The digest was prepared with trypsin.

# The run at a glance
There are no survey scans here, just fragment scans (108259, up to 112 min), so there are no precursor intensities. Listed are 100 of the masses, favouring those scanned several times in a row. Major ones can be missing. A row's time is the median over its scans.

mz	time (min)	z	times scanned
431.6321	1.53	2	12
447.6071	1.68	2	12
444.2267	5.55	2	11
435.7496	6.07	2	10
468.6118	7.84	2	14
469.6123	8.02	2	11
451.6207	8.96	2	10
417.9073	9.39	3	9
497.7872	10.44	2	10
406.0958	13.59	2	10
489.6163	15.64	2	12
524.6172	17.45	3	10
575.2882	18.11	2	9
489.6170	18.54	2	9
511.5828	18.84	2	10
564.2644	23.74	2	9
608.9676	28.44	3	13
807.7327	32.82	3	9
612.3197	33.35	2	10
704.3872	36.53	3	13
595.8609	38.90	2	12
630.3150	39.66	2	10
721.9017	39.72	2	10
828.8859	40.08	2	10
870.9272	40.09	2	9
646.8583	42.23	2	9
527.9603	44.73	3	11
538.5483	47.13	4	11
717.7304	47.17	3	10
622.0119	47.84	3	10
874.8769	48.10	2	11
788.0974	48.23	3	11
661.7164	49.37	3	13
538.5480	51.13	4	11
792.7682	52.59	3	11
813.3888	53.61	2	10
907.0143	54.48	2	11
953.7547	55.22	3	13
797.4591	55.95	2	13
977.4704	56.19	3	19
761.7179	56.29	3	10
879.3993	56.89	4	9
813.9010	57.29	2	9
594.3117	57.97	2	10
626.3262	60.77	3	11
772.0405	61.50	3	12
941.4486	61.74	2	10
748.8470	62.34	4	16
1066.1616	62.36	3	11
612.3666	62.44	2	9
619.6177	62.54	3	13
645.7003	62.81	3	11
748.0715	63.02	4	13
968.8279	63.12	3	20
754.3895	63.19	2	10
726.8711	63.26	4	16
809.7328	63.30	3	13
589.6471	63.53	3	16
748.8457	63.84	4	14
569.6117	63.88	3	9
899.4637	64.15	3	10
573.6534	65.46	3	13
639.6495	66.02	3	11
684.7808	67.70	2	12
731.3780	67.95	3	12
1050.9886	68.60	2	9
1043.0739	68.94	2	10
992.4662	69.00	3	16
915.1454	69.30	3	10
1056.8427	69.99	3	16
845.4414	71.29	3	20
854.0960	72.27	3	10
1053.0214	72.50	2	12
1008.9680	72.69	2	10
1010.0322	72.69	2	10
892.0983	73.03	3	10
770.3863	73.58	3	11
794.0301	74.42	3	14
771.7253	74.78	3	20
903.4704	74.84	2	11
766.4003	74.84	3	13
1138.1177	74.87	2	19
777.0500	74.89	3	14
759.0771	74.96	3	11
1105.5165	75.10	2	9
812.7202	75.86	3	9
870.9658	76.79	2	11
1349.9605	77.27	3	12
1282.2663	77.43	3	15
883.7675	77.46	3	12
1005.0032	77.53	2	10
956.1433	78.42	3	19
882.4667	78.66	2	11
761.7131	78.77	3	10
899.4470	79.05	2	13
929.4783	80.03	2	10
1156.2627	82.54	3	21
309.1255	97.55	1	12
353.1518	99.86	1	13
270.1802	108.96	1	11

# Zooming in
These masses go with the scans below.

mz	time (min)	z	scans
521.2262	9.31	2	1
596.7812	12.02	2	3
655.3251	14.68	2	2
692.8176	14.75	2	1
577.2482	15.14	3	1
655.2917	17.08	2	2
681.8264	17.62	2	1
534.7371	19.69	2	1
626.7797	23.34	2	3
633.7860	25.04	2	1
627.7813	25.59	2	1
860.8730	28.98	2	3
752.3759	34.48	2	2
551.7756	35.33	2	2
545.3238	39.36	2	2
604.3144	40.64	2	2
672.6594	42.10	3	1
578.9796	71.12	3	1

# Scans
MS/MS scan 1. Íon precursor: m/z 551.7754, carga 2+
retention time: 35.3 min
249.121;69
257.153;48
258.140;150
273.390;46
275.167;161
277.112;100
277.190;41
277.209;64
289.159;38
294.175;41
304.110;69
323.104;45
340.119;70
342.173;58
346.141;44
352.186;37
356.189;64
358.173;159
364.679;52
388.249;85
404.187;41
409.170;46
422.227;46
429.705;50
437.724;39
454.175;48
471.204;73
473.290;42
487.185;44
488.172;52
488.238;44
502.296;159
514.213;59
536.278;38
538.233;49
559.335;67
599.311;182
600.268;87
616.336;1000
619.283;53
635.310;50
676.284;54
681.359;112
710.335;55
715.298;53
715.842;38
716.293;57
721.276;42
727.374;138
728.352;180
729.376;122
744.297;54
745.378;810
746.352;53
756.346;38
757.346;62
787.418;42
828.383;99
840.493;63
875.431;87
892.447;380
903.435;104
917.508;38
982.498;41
ID: (pyro)-QVFENNLQK
Est. probability: 99%
What each peak is: 258.140 = y2-NH3 | 275.167 = y2 | 342.173 = internal-NNL | 356.189 = internal-NLQ | 358.173 = b3 | 364.679 = y6-NH3^2 | 388.249 = y3 | 437.724 = y7-H2O^2 | 502.296 = y4 | 599.311 = y5-NH3 | 616.336 = y5 | 715.298 = b6 | 727.374 = y6-H2O | 728.352 = y6-NH3 | 745.378 = y6 | 828.383 = b7 | 892.447 = y7

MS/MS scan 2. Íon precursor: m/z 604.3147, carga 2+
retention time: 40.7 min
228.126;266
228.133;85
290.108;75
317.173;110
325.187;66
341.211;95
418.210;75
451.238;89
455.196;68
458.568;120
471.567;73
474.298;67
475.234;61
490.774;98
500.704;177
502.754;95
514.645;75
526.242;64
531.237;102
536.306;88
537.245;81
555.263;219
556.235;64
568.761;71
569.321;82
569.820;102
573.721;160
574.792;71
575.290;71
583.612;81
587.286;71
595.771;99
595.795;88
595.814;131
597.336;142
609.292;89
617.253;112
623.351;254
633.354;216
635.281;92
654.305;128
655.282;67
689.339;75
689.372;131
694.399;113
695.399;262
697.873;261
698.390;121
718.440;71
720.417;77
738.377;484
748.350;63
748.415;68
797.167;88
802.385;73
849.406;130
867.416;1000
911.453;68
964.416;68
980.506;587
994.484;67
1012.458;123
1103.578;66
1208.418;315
ID: NLIEDSVVYR
Est. probability: 85%
What each peak is: 228.133 = b2 | 595.814 = p-NH3^2 | 623.351 = y5 | 654.305 = b6-H2O | 655.282 = b6-NH3 | 738.377 = y6 | 849.406 = y7-H2O | 867.416 = y7 | 980.506 = y8

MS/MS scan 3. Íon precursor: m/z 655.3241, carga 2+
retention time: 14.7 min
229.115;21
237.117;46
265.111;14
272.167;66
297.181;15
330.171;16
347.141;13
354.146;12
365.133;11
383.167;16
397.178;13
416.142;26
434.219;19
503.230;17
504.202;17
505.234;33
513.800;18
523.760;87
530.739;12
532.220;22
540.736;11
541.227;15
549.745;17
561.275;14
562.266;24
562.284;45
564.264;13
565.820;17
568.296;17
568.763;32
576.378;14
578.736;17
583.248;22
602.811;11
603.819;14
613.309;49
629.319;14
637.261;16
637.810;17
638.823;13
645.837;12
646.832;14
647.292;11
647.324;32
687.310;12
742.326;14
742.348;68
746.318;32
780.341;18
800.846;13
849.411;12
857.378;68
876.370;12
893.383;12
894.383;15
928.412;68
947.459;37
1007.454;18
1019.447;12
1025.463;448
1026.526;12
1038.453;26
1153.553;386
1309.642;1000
ID: GVKPADEYQFR
Est. probability: 99%
What each peak is: 568.763 = y9-NH3^2 | 613.309 = y4 | 742.348 = y5 | 857.378 = y6 | 928.412 = y7 | 1007.454 = y8-H2O | 1025.463 = y8 | 1153.553 = y9 | 1309.642 = p

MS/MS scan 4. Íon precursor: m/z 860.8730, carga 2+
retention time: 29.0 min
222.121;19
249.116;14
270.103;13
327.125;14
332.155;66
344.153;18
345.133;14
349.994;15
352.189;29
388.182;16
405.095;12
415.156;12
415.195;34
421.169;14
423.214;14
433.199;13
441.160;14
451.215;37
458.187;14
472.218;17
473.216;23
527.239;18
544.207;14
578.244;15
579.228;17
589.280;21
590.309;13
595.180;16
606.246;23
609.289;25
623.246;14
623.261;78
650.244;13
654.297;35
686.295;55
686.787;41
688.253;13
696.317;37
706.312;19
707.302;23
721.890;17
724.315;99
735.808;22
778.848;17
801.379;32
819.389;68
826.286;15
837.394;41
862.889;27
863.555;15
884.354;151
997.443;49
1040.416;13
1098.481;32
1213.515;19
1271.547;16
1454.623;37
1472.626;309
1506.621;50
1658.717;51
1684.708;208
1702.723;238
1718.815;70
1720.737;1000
ID: FTTTGDTIC(cam)DEQHPV
Est. probability: 99%
What each peak is: 332.155 = b3-H2O | 451.215 = b4 | 609.289 = y5 | 623.261 = b6 | 686.295 = y12^2 | 696.317 = a7 | 706.312 = b7-H2O | 707.302 = y6-NH3 | 724.315 = b7 | 819.389 = b8-H2O | 837.394 = b8 | 884.354 = y7 | 997.443 = b9 | 1098.481 = y9 | 1213.515 = y10 | 1454.623 = y13-H2O | 1472.626 = y13 | 1506.621 = b13 | 1720.737 = p

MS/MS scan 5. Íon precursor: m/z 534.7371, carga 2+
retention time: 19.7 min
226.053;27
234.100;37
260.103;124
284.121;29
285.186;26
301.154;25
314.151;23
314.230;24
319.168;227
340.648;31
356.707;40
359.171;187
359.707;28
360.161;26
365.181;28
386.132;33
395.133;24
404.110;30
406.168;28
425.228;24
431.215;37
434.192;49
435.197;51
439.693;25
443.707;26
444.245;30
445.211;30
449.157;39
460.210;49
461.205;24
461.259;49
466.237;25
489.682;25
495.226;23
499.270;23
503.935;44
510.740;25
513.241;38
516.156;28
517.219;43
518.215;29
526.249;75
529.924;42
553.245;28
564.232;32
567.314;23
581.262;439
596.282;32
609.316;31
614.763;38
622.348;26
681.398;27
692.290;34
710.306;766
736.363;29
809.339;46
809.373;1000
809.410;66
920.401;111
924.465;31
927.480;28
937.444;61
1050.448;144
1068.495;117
ID: MQVEFDGSR
Est. probability: 99%
What each peak is: 260.103 = b2 | 301.154 = y3-H2O | 319.168 = y3 | 359.171 = b3 | 434.192 = y4 | 460.210 = y8-H2O^2 | 564.232 = y5-NH3 | 581.262 = y5 | 692.290 = y6-H2O | 710.306 = y6 | 809.373 = y7 | 920.401 = y8-NH3 | 937.444 = y8

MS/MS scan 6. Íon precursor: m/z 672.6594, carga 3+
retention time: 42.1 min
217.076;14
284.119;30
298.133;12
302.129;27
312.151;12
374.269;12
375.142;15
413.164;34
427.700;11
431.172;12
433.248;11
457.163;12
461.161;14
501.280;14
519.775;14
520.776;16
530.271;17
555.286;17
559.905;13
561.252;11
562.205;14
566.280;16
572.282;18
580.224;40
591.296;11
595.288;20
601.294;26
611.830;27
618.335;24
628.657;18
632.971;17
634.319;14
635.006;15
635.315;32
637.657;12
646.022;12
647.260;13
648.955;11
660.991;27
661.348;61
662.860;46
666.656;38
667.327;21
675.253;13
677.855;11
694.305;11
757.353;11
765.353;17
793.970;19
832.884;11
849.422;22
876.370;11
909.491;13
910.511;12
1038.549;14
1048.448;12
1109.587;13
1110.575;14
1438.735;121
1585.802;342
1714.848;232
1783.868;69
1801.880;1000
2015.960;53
ID: DVSEFDTLAEYKEDVKK
Est. probability: 99%
What each peak is: 284.119 = b3-H2O | 302.129 = b3 | 374.269 = y3 | 413.164 = b4-H2O | 431.172 = b4 | 519.775 = y8^2 | 555.286 = y9^2 | 572.282 = y14^3 | 601.294 = y15^3 | 611.830 = y10^2 | 618.335 = y5 | 634.319 = y16^3 | 666.656 = p-H2O^3 | 675.253 = b6-H2O | 849.422 = y14-NH3^2 | 909.491 = y7 | 1038.549 = y8 | 1109.587 = y9 | 1438.735 = y12 | 1585.802 = y13 | 1714.848 = y14 | 1783.868 = y15-H2O | 1801.880 = y15 | 2015.960 = p

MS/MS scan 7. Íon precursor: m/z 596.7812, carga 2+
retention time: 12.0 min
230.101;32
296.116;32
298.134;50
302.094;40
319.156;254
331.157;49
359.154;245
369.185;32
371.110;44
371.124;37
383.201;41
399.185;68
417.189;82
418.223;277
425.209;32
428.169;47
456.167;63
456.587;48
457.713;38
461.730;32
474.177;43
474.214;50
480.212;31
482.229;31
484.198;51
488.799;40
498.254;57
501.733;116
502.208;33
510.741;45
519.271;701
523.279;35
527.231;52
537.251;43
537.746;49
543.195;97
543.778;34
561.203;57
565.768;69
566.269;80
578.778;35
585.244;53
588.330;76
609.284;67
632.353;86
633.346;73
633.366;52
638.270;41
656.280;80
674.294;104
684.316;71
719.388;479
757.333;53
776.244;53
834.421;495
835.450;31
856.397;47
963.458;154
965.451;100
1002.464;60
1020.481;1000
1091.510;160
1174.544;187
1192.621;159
ID: TAGEDSITVDGK
Est. probability: 99%
What each peak is: 302.094 = internal-GED | 319.156 = y3 | 331.157 = a4 | 359.154 = b4 | 418.223 = y4 | 456.167 = b5-H2O | 474.177 = b5 | 482.229 = y9^2 | 501.733 = y10-H2O^2 | 510.741 = y10^2 | 519.271 = y5 | 537.251 = y11-H2O^2 | 537.746 = y11-NH3^2 | 543.195 = b6-H2O | 561.203 = b6 | 632.353 = y6 | 656.280 = b7-H2O | 674.294 = b7 | 719.388 = y7 | 757.333 = b8-H2O | 834.421 = y8 | 856.397 = b9-H2O | 963.458 = y9 | 1002.464 = y10-H2O | 1020.481 = y10 | 1091.510 = y11

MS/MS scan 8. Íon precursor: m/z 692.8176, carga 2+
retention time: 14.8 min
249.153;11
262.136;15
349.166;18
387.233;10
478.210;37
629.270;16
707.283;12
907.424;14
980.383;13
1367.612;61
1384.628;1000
ID: KLYSWNDESDK
Est. probability: 90%
What each peak is: 262.136 = y2 | 349.166 = y3 | 387.233 = b3-H2O | 478.210 = y4 | 707.283 = y6 | 907.424 = b7 | 980.383 = y8 | 1384.628 = p

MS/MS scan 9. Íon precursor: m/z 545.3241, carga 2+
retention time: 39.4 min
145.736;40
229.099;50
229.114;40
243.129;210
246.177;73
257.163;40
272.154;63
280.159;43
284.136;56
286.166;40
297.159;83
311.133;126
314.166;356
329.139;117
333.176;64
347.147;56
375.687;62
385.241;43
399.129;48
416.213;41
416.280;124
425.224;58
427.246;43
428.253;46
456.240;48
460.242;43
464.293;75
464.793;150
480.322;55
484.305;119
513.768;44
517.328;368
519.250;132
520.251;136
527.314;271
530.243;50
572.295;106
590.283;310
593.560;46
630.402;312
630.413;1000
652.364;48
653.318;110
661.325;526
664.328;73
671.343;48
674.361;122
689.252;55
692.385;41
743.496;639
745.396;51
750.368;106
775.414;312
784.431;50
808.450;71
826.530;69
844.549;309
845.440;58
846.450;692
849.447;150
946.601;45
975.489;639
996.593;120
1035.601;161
ID: GSTTILTAVVK
Est. probability: 99%
What each peak is: 246.177 = y2 | 272.154 = internal-TAV | 329.139 = b4-H2O | 347.147 = b4 | 385.241 = internal-LTAV | 416.280 = y4 | 460.242 = b5 | 464.293 = y9-H2O^2 | 464.793 = y9-NH3^2 | 517.328 = y5 | 630.413 = y6 | 674.361 = b7 | 743.496 = y7 | 745.396 = b8 | 826.530 = y8-H2O | 844.549 = y8

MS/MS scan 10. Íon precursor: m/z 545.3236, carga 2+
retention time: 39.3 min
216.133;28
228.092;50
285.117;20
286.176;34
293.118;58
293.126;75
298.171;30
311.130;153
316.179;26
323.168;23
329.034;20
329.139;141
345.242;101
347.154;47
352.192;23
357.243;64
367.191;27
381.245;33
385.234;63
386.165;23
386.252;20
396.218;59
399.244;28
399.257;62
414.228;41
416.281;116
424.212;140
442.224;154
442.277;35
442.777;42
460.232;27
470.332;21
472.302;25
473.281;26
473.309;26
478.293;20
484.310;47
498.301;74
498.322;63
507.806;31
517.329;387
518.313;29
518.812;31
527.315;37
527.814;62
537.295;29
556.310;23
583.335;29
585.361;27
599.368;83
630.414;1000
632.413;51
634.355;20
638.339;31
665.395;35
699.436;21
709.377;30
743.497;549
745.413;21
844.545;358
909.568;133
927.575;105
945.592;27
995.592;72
Same precursor as scan 9 and at about the same time. The peaks in common include that scan's b4, b5, b8, y4, y5, y6, y7 and y8.
ID: GSTTILTAVVK
Est. probability: 99%
What each peak is: 228.092 = b3-H2O | 286.176 = internal-LTA | 329.139 = b4-H2O | 345.242 = y3 | 347.154 = b4 | 399.257 = y4-NH3 | 416.281 = y4 | 442.224 = b5-H2O | 460.232 = b5 | 507.806 = y10-H2O^2 | 517.329 = y5 | 630.414 = y6 | 743.497 = y7 | 745.413 = b8 | 844.545 = y8 | 927.575 = y9-H2O | 945.592 = y9

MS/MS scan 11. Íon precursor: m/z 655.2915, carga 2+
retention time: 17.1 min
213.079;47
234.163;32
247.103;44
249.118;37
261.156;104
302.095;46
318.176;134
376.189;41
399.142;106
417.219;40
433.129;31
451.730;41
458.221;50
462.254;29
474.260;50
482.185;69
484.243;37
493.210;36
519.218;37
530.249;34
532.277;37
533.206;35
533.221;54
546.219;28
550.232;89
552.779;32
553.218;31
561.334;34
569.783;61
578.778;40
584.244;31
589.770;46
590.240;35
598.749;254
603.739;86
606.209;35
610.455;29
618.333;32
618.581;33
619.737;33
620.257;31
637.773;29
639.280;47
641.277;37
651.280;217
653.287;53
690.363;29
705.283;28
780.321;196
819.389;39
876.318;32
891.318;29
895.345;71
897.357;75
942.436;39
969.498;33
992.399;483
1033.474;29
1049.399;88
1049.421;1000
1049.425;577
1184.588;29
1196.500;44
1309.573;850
ID: IFGPDESM(cam)SNR
Est. probability: 75%
What each peak is: 261.156 = b2 | 318.176 = b3 | 376.189 = y3 | 530.249 = b5 | 598.749 = y10^2 | 651.280 = y5 | 780.321 = y6 | 895.345 = y7 | 992.399 = y8 | 1049.425 = y9 | 1309.573 = p

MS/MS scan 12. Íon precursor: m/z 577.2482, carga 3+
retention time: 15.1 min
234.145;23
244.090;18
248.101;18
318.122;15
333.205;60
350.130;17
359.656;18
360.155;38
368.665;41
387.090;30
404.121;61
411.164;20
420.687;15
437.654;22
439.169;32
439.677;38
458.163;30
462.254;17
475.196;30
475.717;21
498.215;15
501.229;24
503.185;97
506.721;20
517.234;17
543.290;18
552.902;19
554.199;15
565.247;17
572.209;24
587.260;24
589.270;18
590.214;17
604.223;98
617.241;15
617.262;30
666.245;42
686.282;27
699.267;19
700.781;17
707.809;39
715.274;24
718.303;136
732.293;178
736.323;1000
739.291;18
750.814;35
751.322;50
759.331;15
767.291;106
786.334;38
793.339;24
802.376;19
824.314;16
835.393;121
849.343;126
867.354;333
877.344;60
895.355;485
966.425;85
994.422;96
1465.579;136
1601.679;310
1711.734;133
ID: GATSHYDYVC(cam)NEVSK
Est. probability: 99%
What each peak is: 234.145 = y2 | 244.090 = internal-NE | 333.205 = y3 | 359.656 = y6-H2O^2 | 360.155 = y6-NH3^2 | 368.665 = y6^2 | 404.121 = internal-C(cam)NE | 439.169 = b8-H2O^2 | 462.254 = y4 | 503.185 = internal-SHYD | 589.270 = a6 | 617.262 = b6 | 699.267 = b12^2 | 718.303 = y6-H2O | 732.293 = b7 | 736.323 = y6 | 750.814 = y12^2 | 751.322 = y12^2 13C | 835.393 = y7 | 867.354 = a8 | 877.344 = b8-H2O | 895.355 = b8 | 966.425 = a9 | 994.422 = b9 | 1601.679 = y13

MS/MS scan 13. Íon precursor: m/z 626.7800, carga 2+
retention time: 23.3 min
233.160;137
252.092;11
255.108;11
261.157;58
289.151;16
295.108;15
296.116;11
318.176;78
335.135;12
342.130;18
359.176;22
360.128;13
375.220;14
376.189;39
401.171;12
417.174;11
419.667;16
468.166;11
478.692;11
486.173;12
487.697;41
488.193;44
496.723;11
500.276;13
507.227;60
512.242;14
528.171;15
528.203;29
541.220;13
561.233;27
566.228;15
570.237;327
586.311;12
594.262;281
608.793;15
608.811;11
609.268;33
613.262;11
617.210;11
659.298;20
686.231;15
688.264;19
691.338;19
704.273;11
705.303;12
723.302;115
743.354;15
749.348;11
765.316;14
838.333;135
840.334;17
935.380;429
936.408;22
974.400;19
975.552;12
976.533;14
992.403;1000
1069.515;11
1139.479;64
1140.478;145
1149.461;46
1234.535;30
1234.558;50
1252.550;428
ID: IFGPDESMSNR
Est. probability: 99%
What each peak is: 233.160 = a2 | 261.157 = b2 | 318.176 = b3 | 376.189 = y3 | 417.174 = internal-FGPD | 419.667 = y7^2 | 487.697 = y9-H2O^2 | 488.193 = y9-NH3^2 | 507.227 = y4 | 512.242 = b5-H2O | 561.233 = y10-H2O^2 | 570.237 = y10^2 | 594.262 = y5 | 659.298 = b6 | 723.302 = y6 | 838.333 = y7 | 935.380 = y8 | 974.400 = y9-H2O | 992.403 = y9 | 1139.479 = y10 | 1252.550 = p

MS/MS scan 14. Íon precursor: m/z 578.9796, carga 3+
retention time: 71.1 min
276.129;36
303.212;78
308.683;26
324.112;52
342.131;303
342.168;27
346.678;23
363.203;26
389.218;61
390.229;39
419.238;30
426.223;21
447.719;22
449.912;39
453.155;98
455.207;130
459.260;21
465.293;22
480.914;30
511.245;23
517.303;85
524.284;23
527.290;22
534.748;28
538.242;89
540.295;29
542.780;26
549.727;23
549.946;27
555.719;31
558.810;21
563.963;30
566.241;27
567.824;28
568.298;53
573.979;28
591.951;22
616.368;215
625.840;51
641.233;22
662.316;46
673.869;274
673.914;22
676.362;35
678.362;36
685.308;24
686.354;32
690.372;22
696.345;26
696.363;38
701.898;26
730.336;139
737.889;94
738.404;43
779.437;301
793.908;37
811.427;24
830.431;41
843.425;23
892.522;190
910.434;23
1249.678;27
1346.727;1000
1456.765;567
ID: LFQPDEILYVVDKR
Est. probability: 99%
What each peak is: 303.212 = y2 | 342.131 = internal-PDE | 389.218 = b3 | 390.229 = y6^2 | 517.303 = y4 | 567.824 = y9^2 | 568.298 = internal-PDEIL | 616.368 = y5 | 673.869 = y11^2 | 730.336 = b6 | 737.889 = y12^2 | 779.437 = y6 | 811.427 = y13^2 | 843.425 = b7 | 892.522 = y7 | 1249.678 = y10 | 1346.727 = y11 | 1456.765 = y12-H2O

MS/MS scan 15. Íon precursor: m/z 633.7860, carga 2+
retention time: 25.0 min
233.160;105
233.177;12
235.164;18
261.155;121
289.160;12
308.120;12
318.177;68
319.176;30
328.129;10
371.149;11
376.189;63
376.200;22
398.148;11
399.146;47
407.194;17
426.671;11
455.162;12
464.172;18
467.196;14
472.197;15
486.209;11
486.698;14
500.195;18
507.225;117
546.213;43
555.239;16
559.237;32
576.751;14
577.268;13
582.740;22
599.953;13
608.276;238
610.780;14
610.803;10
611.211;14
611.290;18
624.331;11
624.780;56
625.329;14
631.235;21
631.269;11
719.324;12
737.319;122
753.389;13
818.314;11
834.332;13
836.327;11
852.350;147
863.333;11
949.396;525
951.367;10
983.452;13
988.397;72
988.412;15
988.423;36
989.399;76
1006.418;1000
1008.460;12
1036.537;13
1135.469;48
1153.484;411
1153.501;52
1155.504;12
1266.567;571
ID: no confident match

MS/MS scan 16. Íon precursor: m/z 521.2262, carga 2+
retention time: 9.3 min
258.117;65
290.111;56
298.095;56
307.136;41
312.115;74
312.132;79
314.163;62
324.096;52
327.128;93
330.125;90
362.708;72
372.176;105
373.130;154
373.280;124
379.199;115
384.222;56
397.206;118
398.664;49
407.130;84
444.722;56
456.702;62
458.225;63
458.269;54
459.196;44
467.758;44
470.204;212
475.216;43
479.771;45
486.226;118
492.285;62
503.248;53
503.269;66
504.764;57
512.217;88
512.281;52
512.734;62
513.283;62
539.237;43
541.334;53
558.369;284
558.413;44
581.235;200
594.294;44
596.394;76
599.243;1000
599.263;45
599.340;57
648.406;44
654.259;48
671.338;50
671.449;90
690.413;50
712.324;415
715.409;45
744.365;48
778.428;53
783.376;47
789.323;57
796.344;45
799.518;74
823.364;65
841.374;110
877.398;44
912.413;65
ID: EAEIEYC(cam)K
Est. probability: 99%
What each peak is: 290.111 = y2-NH3 | 307.136 = y2 | 312.115 = b3-H2O | 330.125 = b3 | 372.176 = internal-EIE | 456.702 = y7^2 | 470.204 = y3 | 512.217 = p-H2O^2 | 581.235 = y4-H2O | 599.243 = y4 | 712.324 = y5 | 823.364 = y6-H2O | 841.374 = y6 | 912.413 = y7

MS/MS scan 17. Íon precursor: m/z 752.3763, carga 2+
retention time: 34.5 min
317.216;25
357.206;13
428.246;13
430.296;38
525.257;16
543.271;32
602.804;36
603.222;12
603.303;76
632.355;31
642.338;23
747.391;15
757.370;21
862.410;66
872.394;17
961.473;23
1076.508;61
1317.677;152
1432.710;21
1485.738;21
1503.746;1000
ID: ADLKDVDDSDLGLK
Est. probability: 99%
What each peak is: 317.216 = y3 | 428.246 = b4 | 430.296 = y4 | 525.257 = b5-H2O | 543.271 = b5 | 602.804 = y11^2 | 632.355 = y6 | 642.338 = b6 | 747.391 = y7 | 757.370 = b7 | 862.410 = y8 | 872.394 = b8 | 961.473 = y9 | 1076.508 = y10 | 1317.677 = y12 | 1432.710 = y13 | 1503.746 = p

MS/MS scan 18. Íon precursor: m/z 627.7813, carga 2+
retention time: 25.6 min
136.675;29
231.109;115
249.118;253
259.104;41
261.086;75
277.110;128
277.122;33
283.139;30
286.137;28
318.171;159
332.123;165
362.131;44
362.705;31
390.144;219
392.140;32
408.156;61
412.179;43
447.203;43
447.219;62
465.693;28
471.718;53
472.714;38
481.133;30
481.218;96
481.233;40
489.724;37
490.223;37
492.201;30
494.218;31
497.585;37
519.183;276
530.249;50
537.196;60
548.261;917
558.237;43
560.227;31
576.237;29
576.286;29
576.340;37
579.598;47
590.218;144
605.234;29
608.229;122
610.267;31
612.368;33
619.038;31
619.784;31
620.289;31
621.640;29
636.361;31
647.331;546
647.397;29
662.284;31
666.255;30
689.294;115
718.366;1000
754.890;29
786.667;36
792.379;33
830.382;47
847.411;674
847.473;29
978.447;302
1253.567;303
ID: EFMEAVTEGNK
Est. probability: 99%
What each peak is: 249.118 = a2 | 259.104 = b2-H2O | 261.086 = internal-ME | 277.122 = b2 | 318.171 = y3 | 332.123 = internal-MEA | 390.144 = b3-H2O | 408.156 = b3 | 447.219 = y4 | 481.218 = y9-NH3^2 | 489.724 = y9^2 | 490.223 = y9^2 13C | 519.183 = b4-H2O | 530.249 = y5-H2O | 537.196 = b4 | 548.261 = y5 | 590.218 = b5-H2O | 608.229 = b5 | 647.331 = y6 | 689.294 = b6-H2O | 718.366 = y7 | 830.382 = y8-NH3 | 847.411 = y8 | 978.447 = y9

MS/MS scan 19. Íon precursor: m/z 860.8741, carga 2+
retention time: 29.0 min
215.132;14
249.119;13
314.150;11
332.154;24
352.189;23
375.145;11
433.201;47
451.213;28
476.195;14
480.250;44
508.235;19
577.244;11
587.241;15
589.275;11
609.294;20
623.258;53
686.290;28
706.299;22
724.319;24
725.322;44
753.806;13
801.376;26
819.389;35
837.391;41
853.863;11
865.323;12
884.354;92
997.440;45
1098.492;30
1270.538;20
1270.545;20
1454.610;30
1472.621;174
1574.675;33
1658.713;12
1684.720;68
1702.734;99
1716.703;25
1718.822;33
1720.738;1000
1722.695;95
Same precursor as scan 4 and at about the same time. Shared peaks include that scan's b7, b8, b9, y5, y7, y9, y12^2 and y13.
ID: FTTTGDTIC(cam)DEQHPV
Est. probability: 99%
What each peak is: 249.119 = b2 | 332.154 = b3-H2O | 352.189 = y3 | 375.145 = internal-TTGD | 433.201 = b4-H2O | 451.213 = b4 | 480.250 = y4 | 508.235 = b5 | 609.294 = y5 | 623.258 = b6 | 686.290 = y12^2 | 706.299 = b7-H2O | 724.319 = b7 | 753.806 = b13^2 | 819.389 = b8-H2O | 837.391 = b8 | 884.354 = y7 | 997.440 = b9 | 1098.492 = y9 | 1270.538 = y11 | 1454.610 = y13-H2O | 1472.621 = y13 | 1720.738 = p

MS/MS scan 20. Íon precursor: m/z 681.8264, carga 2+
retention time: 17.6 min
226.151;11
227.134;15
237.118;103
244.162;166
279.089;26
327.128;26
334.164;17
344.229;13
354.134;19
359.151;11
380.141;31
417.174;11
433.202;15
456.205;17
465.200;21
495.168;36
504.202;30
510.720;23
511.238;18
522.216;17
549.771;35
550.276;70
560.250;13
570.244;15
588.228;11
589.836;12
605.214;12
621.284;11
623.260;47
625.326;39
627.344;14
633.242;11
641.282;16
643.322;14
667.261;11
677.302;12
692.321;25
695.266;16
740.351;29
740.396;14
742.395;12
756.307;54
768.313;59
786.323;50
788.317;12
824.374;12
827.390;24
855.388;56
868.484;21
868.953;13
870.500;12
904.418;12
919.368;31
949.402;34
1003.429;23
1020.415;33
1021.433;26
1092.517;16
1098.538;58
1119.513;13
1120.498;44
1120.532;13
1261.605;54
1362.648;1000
ID: TYDDKYYAVPK
Est. probability: 99%
What each peak is: 227.134 = y2-NH3 | 237.118 = a2 | 244.162 = y2 | 359.151 = internal-DDK | 380.141 = b3 | 495.168 = b4 | 510.720 = b8^2 | 522.216 = internal-YDDK | 549.771 = y9^2 | 560.250 = b9^2 | 623.260 = b5 | 740.396 = y6 | 768.313 = b6-H2O | 786.323 = b6 | 868.484 = y7 | 949.402 = b7 | 1020.415 = b8 | 1098.538 = y9 | 1119.513 = b9 | 1261.605 = y10 | 1362.648 = p

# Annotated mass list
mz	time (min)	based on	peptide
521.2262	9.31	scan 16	EAEIEYC(cam)K
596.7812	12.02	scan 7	TAGEDSITVDGK
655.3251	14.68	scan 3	GVKPADEYQFR
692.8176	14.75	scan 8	KLYSWNDESDK
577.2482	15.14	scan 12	GATSHYDYVC(cam)NEVSK
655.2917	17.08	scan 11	IFGPDESM(cam)SNR (uncertain)
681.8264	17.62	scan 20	TYDDKYYAVPK
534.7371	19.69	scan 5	MQVEFDGSR
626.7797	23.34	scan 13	IFGPDESMSNR
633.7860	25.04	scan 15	unassigned
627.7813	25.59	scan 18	EFMEAVTEGNK
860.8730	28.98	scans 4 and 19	FTTTGDTIC(cam)DEQHPV
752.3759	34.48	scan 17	ADLKDVDDSDLGLK
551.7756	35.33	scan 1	(pyro)-QVFENNLQK
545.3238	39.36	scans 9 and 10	GSTTILTAVVK
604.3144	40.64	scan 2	NLIEDSVVYR
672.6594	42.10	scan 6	DVSEFDTLAEYKEDVKK
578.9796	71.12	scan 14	LFQPDEILYVVDKR